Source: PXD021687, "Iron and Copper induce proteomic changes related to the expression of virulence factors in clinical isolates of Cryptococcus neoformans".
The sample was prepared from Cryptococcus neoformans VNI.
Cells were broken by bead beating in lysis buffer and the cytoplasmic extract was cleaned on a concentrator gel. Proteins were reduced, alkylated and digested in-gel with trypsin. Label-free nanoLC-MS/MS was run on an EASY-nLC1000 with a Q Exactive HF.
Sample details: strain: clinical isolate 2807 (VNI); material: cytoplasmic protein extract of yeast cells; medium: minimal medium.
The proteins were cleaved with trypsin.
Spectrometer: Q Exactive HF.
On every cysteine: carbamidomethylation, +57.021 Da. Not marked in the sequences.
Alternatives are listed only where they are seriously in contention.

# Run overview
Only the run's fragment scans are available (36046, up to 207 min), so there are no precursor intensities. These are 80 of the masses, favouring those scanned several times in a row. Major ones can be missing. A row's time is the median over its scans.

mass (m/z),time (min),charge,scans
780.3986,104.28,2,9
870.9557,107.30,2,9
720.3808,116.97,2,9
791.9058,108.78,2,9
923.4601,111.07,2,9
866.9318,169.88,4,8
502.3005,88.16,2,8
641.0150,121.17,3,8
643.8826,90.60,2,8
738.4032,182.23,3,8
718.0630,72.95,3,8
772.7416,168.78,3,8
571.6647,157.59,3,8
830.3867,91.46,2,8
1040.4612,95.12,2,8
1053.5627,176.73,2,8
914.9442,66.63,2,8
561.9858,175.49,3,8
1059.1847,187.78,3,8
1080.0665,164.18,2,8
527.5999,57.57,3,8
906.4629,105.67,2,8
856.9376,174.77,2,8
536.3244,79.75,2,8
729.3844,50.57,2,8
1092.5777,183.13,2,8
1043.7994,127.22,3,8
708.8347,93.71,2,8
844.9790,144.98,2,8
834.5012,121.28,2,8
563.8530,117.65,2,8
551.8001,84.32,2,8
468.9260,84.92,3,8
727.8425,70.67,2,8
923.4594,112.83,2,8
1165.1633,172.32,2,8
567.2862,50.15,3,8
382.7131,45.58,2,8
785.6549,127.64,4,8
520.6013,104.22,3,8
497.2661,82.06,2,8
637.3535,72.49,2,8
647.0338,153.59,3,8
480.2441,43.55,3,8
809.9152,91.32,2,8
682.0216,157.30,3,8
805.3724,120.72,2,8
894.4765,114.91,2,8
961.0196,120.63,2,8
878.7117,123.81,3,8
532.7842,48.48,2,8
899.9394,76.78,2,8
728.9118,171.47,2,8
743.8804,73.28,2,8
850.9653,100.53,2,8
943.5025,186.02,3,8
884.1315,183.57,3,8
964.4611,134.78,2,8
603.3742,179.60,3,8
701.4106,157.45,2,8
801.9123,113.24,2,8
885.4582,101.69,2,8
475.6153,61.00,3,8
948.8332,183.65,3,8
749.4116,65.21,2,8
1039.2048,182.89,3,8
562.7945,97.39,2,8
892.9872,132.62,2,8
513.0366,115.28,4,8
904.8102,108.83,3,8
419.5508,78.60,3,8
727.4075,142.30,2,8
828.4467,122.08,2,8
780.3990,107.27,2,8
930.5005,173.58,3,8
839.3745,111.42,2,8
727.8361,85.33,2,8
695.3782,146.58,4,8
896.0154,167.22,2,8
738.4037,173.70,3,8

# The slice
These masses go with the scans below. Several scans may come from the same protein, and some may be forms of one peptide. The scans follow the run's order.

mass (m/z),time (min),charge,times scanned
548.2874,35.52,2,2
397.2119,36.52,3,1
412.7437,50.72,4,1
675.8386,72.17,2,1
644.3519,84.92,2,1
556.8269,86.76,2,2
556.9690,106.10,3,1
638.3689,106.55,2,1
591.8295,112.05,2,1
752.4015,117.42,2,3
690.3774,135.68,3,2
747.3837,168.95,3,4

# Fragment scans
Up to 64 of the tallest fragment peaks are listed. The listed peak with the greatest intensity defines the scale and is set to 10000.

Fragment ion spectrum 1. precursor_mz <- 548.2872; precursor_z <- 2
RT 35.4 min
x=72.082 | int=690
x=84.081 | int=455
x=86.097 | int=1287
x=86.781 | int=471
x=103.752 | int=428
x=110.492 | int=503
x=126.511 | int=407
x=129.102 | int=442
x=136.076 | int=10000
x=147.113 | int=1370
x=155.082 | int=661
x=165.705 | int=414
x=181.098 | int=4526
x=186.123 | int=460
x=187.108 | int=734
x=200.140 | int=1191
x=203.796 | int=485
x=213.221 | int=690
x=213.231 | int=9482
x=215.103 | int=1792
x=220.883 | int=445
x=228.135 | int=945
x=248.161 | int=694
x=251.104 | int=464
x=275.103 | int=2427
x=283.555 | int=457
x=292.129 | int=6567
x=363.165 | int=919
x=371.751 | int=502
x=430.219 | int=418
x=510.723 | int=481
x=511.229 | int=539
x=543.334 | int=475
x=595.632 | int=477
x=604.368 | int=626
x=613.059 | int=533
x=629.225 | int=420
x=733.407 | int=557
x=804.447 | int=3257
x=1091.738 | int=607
Sequence: YQAEATALTK (confidence 99%)
Source protein: Cytoplasmic protein (CNAG_06905, J9VL36)
Assigned peaks:
- immonium K-17, 84.08
- immonium L/I, 86.10
- y1-18, 129.10
- immonium Y, 136.08
- y1, 147.11
- y2, 248.16
- b2-17, 275.10
- b2, 292.13
- b3, 363.17
- y6, 604.37
- y7, 733.41
- y8, 804.45

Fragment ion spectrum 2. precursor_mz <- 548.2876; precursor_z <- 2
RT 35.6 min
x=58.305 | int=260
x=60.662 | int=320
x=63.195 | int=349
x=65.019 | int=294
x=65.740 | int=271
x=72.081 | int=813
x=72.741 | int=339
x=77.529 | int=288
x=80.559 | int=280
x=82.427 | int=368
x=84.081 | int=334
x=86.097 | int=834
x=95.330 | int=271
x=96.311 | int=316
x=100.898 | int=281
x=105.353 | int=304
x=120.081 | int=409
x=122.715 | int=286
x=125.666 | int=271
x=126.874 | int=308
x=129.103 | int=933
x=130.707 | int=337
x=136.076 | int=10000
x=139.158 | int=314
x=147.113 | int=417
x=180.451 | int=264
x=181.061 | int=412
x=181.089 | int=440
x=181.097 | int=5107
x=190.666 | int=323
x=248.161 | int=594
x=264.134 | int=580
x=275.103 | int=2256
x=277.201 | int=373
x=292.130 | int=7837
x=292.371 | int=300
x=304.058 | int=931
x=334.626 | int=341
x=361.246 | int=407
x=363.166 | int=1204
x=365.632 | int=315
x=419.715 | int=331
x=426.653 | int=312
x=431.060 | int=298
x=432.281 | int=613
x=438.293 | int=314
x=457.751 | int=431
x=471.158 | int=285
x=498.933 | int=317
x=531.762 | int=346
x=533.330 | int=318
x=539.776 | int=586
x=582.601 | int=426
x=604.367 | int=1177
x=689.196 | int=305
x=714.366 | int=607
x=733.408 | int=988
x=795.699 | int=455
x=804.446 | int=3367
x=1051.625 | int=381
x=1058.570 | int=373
Same precursor as scan 1 and at about the same time. Shared peaks include that scan's b2, b3, y1, y2, y6, y7 and y8.
Sequence: YQAEATALTK (confidence 99%)
Source protein: Cytoplasmic protein (CNAG_06905, J9VL36)
Assigned peaks:
- immonium K-17, 84.08
- immonium L/I, 86.10
- y1-18, 129.10
- immonium Y, 136.08
- y1, 147.11
- y2, 248.16
- a2, 264.13
- b2-17, 275.10
- b2, 292.13
- y3, 361.25
- b3, 363.17
- y4, 432.28
- y9-18^2, 457.75
- y5, 533.33
- prec-17^2, 539.78
- y6, 604.37
- y7, 733.41
- y8, 804.45

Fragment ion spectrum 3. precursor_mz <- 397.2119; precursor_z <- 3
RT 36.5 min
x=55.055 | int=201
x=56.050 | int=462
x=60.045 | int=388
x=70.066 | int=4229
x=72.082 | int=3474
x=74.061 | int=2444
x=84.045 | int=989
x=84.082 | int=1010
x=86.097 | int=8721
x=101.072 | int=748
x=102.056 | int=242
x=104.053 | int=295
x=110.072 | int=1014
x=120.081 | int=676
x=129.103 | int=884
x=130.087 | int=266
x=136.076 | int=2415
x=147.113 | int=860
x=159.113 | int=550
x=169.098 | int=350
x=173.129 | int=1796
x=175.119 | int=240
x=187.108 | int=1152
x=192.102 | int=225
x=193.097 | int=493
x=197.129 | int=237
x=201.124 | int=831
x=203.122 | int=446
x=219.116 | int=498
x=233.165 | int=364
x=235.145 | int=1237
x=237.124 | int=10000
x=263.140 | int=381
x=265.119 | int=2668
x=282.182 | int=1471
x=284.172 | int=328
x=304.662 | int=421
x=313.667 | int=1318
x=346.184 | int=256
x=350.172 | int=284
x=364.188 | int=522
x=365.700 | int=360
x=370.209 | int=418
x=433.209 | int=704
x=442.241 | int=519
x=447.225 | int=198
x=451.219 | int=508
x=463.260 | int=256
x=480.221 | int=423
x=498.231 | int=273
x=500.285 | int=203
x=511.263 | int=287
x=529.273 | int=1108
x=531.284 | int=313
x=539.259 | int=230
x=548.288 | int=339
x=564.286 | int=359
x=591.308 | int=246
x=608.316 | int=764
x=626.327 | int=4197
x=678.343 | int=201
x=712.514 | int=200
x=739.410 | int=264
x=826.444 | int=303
Sequence: TYVSLPSSAHK (confidence 99%)
Source protein: Cytoplasmic protein (CNAG_06905, J9VL36)
Assigned peaks:
- immonium S, 60.05
- immonium P, 70.07
- immonium V, 72.08
- y1^2, 74.06
- immonium K-17, 84.08
- immonium L/I, 86.10
- immonium H, 110.07
- y1-18, 129.10
- y1-17, 130.09
- immonium Y, 136.08
- y1, 147.11
- int VS-28, 159.11
- int VS-18, 169.10
- int SL-28, 173.13
- int VS, 187.11
- int SL, 201.12
- int YV-28, 235.15
- a2, 237.12
- int YV, 263.14
- b2, 265.12
- y2, 284.17
- y6-18^2, 304.66
- y6^2, 313.67
- int YVS, 350.17
- b3, 364.19
- y7^2, 370.21
- b4-18, 433.21
- y4, 442.24
- b4, 451.22
- y9^2, 463.26
- int PSSAH, 480.22
- y5-18, 511.26
- y5, 529.27
- y6-18, 608.32
- y6, 626.33
- y7, 739.41
- y8, 826.44

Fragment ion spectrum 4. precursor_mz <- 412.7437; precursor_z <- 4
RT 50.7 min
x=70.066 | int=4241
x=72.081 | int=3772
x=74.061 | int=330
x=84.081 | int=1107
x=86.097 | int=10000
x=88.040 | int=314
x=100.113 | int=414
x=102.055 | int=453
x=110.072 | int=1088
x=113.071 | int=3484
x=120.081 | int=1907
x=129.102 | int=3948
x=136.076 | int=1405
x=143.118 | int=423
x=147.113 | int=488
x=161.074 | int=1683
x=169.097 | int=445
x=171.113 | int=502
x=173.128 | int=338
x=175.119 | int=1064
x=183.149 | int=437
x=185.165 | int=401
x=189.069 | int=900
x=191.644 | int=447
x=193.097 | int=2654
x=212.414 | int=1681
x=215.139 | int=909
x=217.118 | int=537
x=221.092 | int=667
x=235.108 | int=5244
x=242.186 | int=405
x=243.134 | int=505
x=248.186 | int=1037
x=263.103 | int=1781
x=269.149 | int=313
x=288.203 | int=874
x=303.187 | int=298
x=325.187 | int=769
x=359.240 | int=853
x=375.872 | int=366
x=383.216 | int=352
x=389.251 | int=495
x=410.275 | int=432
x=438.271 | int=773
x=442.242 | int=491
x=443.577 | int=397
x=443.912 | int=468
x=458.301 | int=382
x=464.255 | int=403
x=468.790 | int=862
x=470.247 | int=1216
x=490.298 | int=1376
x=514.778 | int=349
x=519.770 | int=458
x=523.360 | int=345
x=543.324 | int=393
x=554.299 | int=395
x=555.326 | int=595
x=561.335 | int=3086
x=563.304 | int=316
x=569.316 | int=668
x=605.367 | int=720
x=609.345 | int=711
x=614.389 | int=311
Sequence: IKAPIPTSGTLVSHAR (confidence 99%)
Source protein: Multifunctional beta-oxidation protein (CNAG_05721, J9VTW2)
Assigned peaks:
- immonium P, 70.07
- immonium V, 72.08
- immonium T, 74.06
- immonium K-17, 84.08
- immonium L/I, 86.10
- immonium H, 110.07
- y1, 175.12
- b2, 242.19
- y11^3, 375.87
- y3, 383.22
- b4, 410.28
- y9^2, 464.26
- y4, 470.25
- y10^2, 514.78
- b5, 523.36
- y11-18^2, 554.30
- y11^2, 563.30
- y5, 569.32

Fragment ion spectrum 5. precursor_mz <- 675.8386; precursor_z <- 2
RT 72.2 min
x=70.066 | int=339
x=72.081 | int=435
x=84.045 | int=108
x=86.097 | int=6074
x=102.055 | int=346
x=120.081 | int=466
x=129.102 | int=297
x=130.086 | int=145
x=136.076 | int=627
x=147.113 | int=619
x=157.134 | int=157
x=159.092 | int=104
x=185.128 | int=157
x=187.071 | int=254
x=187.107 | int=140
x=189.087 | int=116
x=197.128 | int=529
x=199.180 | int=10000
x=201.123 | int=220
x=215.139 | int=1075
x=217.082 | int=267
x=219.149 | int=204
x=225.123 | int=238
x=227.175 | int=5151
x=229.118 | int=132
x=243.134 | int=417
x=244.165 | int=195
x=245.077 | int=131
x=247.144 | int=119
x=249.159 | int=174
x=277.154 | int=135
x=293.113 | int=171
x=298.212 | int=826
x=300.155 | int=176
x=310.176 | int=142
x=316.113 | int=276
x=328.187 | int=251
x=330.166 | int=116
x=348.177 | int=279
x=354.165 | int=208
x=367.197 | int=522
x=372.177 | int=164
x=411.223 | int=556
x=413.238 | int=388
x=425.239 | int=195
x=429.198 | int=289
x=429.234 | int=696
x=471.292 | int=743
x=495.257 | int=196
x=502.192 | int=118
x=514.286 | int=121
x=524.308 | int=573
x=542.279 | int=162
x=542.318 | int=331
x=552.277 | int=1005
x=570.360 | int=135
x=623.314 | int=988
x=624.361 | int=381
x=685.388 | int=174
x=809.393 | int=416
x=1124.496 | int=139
Sequence: LIADEWAGQGYK (confidence 99%)
Source protein: Cytoplasmic protein (CNAG_06905, J9VL36)
Assigned peaks:
- immonium E-18, 84.05
- immonium L/I, 86.10
- immonium E, 102.06
- y1-18, 129.10
- y1-17, 130.09
- immonium Y, 136.08
- y1, 147.11
- int IA-28, 157.13
- immonium W, 159.09
- int IA, 185.13
- int AD, 187.07
- a2, 199.18
- int DE-28, 217.08
- b2, 227.18
- int DE, 245.08
- b3, 298.21
- int IAD, 300.16
- y2, 310.18
- int ADE, 316.11
- y3, 367.20
- b4, 413.24
- int IADE, 429.20
- y4, 495.26
- int ADEW, 502.19
- a5, 514.29
- b5, 542.28
- y5, 552.28
- y6, 623.31
- y7, 809.39
- y10, 1124.50
Probable co-eluting peptide: EIEYEDVPNLK/2 at m/z 674.84, with b2 243.13, b3 372.18, y4 471.29, y5 570.36, y6 685.39

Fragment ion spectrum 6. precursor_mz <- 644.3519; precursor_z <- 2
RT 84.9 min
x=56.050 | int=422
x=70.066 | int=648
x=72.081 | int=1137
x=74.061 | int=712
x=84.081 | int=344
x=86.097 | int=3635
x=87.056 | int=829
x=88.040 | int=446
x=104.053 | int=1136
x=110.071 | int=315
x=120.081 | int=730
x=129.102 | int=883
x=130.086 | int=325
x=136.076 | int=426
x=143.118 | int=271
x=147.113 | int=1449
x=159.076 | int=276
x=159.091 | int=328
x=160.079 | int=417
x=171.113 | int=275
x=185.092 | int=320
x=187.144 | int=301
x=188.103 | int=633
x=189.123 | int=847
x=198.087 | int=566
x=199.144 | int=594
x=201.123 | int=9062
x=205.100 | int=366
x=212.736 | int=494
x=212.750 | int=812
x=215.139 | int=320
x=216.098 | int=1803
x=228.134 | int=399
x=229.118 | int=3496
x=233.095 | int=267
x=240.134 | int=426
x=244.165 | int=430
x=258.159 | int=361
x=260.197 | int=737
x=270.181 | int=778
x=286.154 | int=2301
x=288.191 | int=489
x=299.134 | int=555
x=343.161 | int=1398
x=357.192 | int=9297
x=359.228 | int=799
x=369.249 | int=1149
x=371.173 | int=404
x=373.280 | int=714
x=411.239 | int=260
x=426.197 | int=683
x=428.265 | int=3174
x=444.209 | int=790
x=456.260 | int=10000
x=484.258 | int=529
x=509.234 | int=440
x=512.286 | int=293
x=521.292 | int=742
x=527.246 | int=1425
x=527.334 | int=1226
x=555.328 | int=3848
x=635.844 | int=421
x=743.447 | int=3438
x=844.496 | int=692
Sequence: DINTTPCIILK (confidence 99%)
Source protein: Cytoplasmic protein (CNAG_06905, J9VL36)
Assigned peaks:
- immonium P, 70.07
- immonium T, 74.06
- immonium K-17, 84.08
- immonium L/I, 86.10
- immonium N, 87.06
- a1, 88.04
- y1-18, 129.10
- y1-17, 130.09
- y1, 147.11
- a2, 201.12
- b2, 229.12
- y2, 260.20
- b3, 343.16
- int PCI, 371.17
- y3, 373.28
- b4-18, 426.20
- b4, 444.21
- int PCII, 484.26
- y9-18^2, 521.29
- b5-18, 527.25
- prec-17^2, 635.84
- y6, 743.45
- y7, 844.50

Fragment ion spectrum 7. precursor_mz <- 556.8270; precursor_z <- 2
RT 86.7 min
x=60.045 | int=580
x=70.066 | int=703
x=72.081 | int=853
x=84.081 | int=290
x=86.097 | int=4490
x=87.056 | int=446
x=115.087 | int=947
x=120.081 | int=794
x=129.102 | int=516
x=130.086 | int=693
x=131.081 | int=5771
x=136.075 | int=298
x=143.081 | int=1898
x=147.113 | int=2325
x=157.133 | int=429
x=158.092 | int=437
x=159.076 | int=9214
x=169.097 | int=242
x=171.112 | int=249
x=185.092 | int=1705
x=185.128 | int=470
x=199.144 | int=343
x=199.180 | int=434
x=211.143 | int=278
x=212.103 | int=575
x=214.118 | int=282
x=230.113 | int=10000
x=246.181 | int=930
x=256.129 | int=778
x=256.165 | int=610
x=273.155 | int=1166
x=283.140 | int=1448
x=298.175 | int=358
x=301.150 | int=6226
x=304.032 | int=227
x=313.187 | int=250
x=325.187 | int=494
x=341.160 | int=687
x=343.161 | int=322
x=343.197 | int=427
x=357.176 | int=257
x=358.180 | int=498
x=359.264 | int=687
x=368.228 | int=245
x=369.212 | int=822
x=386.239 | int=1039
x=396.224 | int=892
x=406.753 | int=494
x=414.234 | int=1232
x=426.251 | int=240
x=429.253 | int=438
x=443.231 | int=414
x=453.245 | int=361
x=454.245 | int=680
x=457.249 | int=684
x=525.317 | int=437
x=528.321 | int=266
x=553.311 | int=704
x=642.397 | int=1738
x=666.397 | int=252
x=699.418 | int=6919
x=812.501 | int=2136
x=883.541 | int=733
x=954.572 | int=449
Sequence: SAAALGPWLVK (confidence 99%)
Source protein: Cytoplasmic protein (CNAG_06905, J9VL36)
Assigned peaks:
- a1, 60.05
- immonium P, 70.07
- immonium V, 72.08
- immonium K-17, 84.08
- immonium L/I, 86.10
- int AA-28, 115.09
- y1-18, 129.10
- y1-17, 130.09
- a2, 131.08
- int AA, 143.08
- y1, 147.11
- int AL-28, 157.13
- b2, 159.08
- int LG, 171.11
- int AL, 185.13
- b3-18, 212.10
- int AAA, 214.12
- b3, 230.11
- y2, 246.18
- int AAL, 256.17
- a4, 273.16
- b4-18, 283.14
- b4, 301.15
- y5-17^2, 313.19
- int GPW, 341.16
- y3, 359.26
- a5, 386.24
- b5-18, 396.22
- y7^2, 406.75
- b5, 414.23
- b6-18, 453.25
- int LGPW, 454.25
- y4-17, 528.32
- y5, 642.40
- y6, 699.42
- y7, 812.50
- y8, 883.54
- y9, 954.57

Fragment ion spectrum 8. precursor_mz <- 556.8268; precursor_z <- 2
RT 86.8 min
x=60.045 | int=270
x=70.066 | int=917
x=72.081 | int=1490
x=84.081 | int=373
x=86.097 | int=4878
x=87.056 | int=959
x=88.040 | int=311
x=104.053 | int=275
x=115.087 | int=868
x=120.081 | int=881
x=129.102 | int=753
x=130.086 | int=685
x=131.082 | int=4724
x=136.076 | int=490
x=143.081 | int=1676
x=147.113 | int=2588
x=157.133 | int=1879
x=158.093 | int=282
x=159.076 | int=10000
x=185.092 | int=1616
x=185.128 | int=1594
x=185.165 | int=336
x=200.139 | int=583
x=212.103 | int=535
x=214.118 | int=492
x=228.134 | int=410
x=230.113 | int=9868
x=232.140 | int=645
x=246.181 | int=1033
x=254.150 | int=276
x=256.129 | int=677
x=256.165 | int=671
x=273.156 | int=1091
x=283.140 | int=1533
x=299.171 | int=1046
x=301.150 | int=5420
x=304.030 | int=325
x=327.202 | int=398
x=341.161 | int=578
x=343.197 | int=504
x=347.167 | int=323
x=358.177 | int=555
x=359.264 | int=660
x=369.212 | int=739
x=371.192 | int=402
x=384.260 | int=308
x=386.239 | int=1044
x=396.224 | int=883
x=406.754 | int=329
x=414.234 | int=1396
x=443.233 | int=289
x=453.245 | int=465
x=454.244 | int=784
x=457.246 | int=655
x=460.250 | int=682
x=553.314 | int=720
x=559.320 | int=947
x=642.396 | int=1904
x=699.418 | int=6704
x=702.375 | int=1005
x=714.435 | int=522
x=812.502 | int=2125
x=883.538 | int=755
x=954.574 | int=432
The same precursor as scan 7 and at about the same time. Shared peaks include scan 7's y2, y3, y5, y6, y7, y7^2, y8 and y9.
Sequence: SAAALGPWLVK (confidence 99%)
Source protein: Cytoplasmic protein (CNAG_06905, J9VL36)
Assigned peaks:
- a1, 60.05
- immonium P, 70.07
- immonium V, 72.08
- immonium K-17, 84.08
- immonium L/I, 86.10
- int AA-28, 115.09
- y1-18, 129.10
- y1-17, 130.09
- a2, 131.08
- int AA, 143.08
- y1, 147.11
- int AL-28, 157.13
- b2, 159.08
- int AL, 185.13
- b3-18, 212.10
- int AAA, 214.12
- b3, 230.11
- y2, 246.18
- int AAL, 256.17
- a4, 273.16
- b4-18, 283.14
- b4, 301.15
- int AAAL, 327.20
- int GPW, 341.16
- y3, 359.26
- a5, 386.24
- b5-18, 396.22
- y7^2, 406.75
- b5, 414.23
- b6-18, 453.25
- int LGPW, 454.24
- y5, 642.40
- y6, 699.42
- y7, 812.50
- y8, 883.54
- y9, 954.57

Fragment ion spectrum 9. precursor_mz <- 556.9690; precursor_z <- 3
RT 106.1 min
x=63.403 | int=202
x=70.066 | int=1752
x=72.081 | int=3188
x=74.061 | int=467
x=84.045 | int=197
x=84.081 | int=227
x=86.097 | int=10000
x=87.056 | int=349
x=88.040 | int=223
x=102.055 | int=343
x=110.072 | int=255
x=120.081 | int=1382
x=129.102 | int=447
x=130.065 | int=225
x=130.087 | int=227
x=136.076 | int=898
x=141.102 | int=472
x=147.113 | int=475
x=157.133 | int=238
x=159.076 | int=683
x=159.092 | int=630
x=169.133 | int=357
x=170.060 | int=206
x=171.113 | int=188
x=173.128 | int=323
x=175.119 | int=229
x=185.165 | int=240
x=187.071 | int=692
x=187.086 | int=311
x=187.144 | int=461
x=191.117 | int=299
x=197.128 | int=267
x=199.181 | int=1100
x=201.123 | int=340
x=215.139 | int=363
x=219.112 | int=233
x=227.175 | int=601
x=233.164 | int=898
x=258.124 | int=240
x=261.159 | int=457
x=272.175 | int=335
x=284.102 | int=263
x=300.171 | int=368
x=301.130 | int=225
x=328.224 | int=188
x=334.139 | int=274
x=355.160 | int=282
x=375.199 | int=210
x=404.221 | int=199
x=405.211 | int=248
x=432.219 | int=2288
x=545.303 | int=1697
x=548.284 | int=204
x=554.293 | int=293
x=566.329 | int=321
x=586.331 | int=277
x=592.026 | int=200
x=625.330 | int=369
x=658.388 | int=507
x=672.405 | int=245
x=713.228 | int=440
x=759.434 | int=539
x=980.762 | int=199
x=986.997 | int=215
Sequence: DAPALSNAAVTLIGAER (confidence 99%)
Source protein: Multifunctional beta-oxidation protein (CNAG_05721, J9VTW2)
Assigned peaks:
- immonium P, 70.07
- immonium V, 72.08
- immonium T, 74.06
- immonium E-18, 84.05
- immonium L/I, 86.10
- immonium N, 87.06
- a1, 88.04
- immonium E, 102.06
- a2, 159.08
- int AV, 171.11
- int LS-28, 173.13
- y1, 175.12
- b2, 187.07
- int TL-28, 187.14
- int TL-18, 197.13
- int LI-28, 199.18
- int LS, 201.12
- int TL, 215.14
- int LI, 227.18
- int TLI, 328.22
- b4, 355.16
- y3, 375.20
- y4, 432.22
- y5, 545.30
- int PALSNA, 554.29
- y6, 658.39
- y7, 759.43

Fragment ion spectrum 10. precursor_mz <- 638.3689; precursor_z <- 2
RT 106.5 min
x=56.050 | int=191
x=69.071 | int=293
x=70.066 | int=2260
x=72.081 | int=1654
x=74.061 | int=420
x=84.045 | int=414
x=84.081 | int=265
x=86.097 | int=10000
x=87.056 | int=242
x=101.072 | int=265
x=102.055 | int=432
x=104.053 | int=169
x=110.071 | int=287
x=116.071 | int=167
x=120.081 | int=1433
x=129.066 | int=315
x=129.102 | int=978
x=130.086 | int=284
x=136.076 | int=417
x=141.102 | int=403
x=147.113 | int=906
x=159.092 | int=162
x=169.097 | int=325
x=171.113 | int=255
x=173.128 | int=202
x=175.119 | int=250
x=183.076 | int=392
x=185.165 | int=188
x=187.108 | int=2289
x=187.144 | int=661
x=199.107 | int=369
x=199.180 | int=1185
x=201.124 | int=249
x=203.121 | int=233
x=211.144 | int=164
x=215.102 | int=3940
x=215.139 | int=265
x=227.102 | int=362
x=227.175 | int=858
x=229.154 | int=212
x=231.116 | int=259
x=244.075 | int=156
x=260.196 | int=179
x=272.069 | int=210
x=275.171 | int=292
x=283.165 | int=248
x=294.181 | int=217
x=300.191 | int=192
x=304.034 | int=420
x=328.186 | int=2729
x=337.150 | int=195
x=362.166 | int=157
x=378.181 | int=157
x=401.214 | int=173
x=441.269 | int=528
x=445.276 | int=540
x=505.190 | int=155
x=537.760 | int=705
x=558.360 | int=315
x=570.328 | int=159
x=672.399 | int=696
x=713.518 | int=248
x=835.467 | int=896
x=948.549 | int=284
Sequence: DVILYNLGLGAK (confidence 99%)
Source protein: Multifunctional beta-oxidation protein (CNAG_05721, J9VTW2)
Assigned peaks:
- immonium V, 72.08
- immonium K-17, 84.08
- immonium L/I, 86.10
- immonium N, 87.06
- int GA-28, 101.07
- int GA, 129.07
- y1-18, 129.10
- y1-17, 130.09
- immonium Y, 136.08
- y1, 147.11
- int LG, 171.11
- a2, 187.11
- int IL-28, 199.18
- y2-17, 201.12
- b2, 215.10
- int IL, 227.18
- y3, 275.17
- a3, 300.19
- b3, 328.19
- b4, 441.27
- y5, 445.28
- y6, 558.36
- y7, 672.40
- y8, 835.47
- y9, 948.55

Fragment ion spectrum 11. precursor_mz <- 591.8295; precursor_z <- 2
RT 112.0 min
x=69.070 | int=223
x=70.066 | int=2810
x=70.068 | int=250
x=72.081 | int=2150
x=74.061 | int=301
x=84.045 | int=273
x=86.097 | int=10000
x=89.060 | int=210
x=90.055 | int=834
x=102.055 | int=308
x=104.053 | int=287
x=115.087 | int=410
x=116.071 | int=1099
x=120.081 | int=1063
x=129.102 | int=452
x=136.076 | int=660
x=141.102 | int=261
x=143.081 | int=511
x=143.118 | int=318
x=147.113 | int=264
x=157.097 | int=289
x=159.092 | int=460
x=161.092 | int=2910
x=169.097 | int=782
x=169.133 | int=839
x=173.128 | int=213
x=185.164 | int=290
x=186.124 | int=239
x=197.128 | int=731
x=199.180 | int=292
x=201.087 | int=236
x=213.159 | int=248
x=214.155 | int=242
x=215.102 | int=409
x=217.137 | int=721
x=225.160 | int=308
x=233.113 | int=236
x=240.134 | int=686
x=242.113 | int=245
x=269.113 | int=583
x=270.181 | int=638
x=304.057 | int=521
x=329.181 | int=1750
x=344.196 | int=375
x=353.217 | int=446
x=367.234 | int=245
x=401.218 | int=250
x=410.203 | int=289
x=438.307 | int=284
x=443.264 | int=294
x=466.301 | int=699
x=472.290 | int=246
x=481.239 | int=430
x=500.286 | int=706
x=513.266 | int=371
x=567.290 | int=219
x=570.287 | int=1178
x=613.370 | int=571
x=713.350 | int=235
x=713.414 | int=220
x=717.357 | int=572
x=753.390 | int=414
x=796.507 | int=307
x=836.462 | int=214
Sequence: no confident match

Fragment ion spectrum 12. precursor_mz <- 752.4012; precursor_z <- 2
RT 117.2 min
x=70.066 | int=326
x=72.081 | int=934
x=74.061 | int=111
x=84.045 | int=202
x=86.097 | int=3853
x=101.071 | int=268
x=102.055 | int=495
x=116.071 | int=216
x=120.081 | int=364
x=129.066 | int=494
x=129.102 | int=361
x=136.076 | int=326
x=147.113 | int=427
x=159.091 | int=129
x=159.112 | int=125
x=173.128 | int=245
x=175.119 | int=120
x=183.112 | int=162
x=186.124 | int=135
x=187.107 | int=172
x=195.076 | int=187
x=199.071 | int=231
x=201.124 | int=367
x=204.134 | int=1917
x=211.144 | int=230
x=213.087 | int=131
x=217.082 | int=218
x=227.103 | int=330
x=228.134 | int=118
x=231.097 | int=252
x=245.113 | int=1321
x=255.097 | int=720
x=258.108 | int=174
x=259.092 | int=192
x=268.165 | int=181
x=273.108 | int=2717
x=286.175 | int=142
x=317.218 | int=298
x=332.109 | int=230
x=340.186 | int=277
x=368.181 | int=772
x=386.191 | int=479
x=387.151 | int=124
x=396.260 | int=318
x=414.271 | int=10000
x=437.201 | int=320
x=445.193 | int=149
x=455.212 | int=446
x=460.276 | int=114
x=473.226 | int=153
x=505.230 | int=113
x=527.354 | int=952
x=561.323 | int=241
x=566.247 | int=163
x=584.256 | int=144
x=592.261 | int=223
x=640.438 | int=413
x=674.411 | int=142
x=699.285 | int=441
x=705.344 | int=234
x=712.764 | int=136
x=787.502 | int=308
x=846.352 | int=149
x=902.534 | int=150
Sequence: none found

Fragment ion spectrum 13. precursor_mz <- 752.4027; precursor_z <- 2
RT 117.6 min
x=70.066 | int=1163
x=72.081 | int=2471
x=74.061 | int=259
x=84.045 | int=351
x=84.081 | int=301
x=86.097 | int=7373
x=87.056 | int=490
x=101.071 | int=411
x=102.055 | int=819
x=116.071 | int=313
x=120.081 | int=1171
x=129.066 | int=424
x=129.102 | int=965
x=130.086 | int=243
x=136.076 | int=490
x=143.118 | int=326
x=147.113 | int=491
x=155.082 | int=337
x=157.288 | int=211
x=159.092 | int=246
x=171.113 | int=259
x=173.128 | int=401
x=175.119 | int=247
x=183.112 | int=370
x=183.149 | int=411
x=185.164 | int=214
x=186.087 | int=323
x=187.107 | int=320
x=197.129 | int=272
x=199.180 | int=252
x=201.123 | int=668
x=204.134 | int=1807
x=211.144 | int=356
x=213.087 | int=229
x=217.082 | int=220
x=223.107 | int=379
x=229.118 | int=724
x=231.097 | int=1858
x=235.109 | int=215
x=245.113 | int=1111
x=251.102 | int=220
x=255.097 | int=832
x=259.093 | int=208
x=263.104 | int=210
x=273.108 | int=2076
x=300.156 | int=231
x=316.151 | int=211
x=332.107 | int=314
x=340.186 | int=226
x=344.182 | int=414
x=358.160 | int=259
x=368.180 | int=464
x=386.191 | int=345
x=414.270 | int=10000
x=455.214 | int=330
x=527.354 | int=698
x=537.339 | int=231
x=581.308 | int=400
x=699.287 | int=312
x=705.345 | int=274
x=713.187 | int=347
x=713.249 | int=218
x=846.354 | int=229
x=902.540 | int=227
Sequence: unassigned

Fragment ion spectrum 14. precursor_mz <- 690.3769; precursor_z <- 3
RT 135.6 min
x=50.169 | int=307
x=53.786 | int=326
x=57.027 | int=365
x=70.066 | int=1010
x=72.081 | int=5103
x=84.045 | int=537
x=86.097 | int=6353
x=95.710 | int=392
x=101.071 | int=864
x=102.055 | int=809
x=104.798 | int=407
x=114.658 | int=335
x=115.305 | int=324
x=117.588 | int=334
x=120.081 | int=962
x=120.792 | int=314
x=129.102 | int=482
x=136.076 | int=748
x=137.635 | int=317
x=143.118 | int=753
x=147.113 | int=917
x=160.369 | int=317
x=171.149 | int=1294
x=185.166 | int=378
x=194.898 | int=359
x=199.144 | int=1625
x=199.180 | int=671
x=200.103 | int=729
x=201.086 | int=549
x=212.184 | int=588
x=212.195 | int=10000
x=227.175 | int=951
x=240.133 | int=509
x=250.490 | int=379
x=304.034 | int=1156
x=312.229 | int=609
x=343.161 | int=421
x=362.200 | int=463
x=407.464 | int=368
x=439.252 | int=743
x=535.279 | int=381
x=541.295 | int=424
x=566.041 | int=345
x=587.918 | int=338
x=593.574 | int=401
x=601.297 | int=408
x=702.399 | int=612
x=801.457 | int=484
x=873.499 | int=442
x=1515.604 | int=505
Sequence: VVINDVSAEAAQAVVDEIVK (confidence 90%)
Source protein: Multifunctional beta-oxidation protein (CNAG_05721, J9VTW2)
Assigned peaks:
- immonium V, 72.08
- immonium E-18, 84.05
- immonium L/I, 86.10
- immonium Q, 101.07
- immonium E, 102.06
- y1-18, 129.10
- y1, 147.11
- a2, 171.15
- b2, 199.14
- b3, 312.23
- int IND, 343.16
- b5, 541.30
- y6, 702.40
- y7, 801.46

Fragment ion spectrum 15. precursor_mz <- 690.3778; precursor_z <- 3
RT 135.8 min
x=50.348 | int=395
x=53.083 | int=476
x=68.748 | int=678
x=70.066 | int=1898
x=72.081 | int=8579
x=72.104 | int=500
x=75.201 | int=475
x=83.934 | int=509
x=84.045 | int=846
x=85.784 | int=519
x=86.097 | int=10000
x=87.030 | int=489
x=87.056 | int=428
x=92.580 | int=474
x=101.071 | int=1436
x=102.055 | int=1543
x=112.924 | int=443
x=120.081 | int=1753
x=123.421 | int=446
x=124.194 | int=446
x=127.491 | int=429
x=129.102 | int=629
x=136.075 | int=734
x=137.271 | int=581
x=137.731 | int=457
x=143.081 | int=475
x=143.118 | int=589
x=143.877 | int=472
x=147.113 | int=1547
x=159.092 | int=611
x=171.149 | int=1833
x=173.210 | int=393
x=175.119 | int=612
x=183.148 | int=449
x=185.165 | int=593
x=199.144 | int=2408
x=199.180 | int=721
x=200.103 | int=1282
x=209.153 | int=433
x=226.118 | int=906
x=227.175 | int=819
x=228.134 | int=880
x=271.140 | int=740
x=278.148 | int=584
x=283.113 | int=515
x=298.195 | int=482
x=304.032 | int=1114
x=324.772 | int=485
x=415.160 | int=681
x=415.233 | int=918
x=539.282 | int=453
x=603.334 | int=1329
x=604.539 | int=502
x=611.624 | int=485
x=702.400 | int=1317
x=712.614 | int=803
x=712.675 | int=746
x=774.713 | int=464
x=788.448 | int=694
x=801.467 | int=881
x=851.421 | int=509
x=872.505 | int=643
Same precursor as scan 14 and at about the same time. Shared peaks include scan 14's b2, y1, y6 and y7.
Sequence: VVINDVSAEAAQAVVDEIVK (confidence 90%)
Source protein: Multifunctional beta-oxidation protein (CNAG_05721, J9VTW2)
Assigned peaks:
- immonium V, 72.08
- immonium E-18, 84.05
- immonium L/I, 86.10
- immonium N, 87.06
- immonium Q, 101.07
- immonium E, 102.06
- y1-18, 129.10
- int AA, 143.08
- y1, 147.11
- a2, 171.15
- b2, 199.14
- int AQ, 200.10
- int IN, 228.13
- int AAQ, 271.14
- y5, 603.33
- y6, 702.40
- y7, 801.47
- y8, 872.51

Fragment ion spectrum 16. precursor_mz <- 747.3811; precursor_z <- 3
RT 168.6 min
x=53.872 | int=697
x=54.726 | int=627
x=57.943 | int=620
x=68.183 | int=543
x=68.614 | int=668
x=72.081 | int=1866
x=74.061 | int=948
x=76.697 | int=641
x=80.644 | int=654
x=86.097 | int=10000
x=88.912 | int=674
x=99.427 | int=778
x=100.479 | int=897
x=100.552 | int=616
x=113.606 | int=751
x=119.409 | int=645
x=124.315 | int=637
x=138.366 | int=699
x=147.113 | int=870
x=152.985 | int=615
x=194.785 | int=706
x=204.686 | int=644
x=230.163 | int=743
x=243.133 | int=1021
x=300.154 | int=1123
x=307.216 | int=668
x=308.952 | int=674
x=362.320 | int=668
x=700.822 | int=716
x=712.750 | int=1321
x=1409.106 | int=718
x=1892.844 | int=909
Sequence: none found

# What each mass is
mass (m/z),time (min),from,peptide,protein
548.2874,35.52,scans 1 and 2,YQAEATALTK,Cytoplasmic protein (J9VL36)
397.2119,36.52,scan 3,TYVSLPSSAHK,Cytoplasmic protein (J9VL36)
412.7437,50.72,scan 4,IKAPIPTSGTLVSHAR,Multifunctional beta-oxidation protein (J9VTW2)
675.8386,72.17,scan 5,LIADEWAGQGYK,Cytoplasmic protein (J9VL36)
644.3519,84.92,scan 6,DINTTPCIILK,Cytoplasmic protein (J9VL36)
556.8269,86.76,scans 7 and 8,SAAALGPWLVK,Cytoplasmic protein (J9VL36)
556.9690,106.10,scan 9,DAPALSNAAVTLIGAER,Multifunctional beta-oxidation protein (J9VTW2)
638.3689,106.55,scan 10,DVILYNLGLGAK,Multifunctional beta-oxidation protein (J9VTW2)
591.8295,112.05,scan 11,unknown,-
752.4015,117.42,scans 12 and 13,unknown,-
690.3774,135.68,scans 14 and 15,VVINDVSAEAAQAVVDEIVK,Multifunctional beta-oxidation protein (J9VTW2)
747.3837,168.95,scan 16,unknown,-

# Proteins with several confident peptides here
- Scans 1, 2, 3, 5, 6, 7 and 8: 5 peptides of Cytoplasmic protein (CNAG_06905, J9VL36). These scans cover residues 33-43, 73-84, 110-119, 126-136 and 206-216 of its 287 residues.
- Scans 4, 9, 10, 14 and 15: 4 peptides of Multifunctional beta-oxidation protein (CNAG_05721, J9VTW2). These scans cover residues 44-63, 638-649, 704-719 and 885-901 of its 907 residues.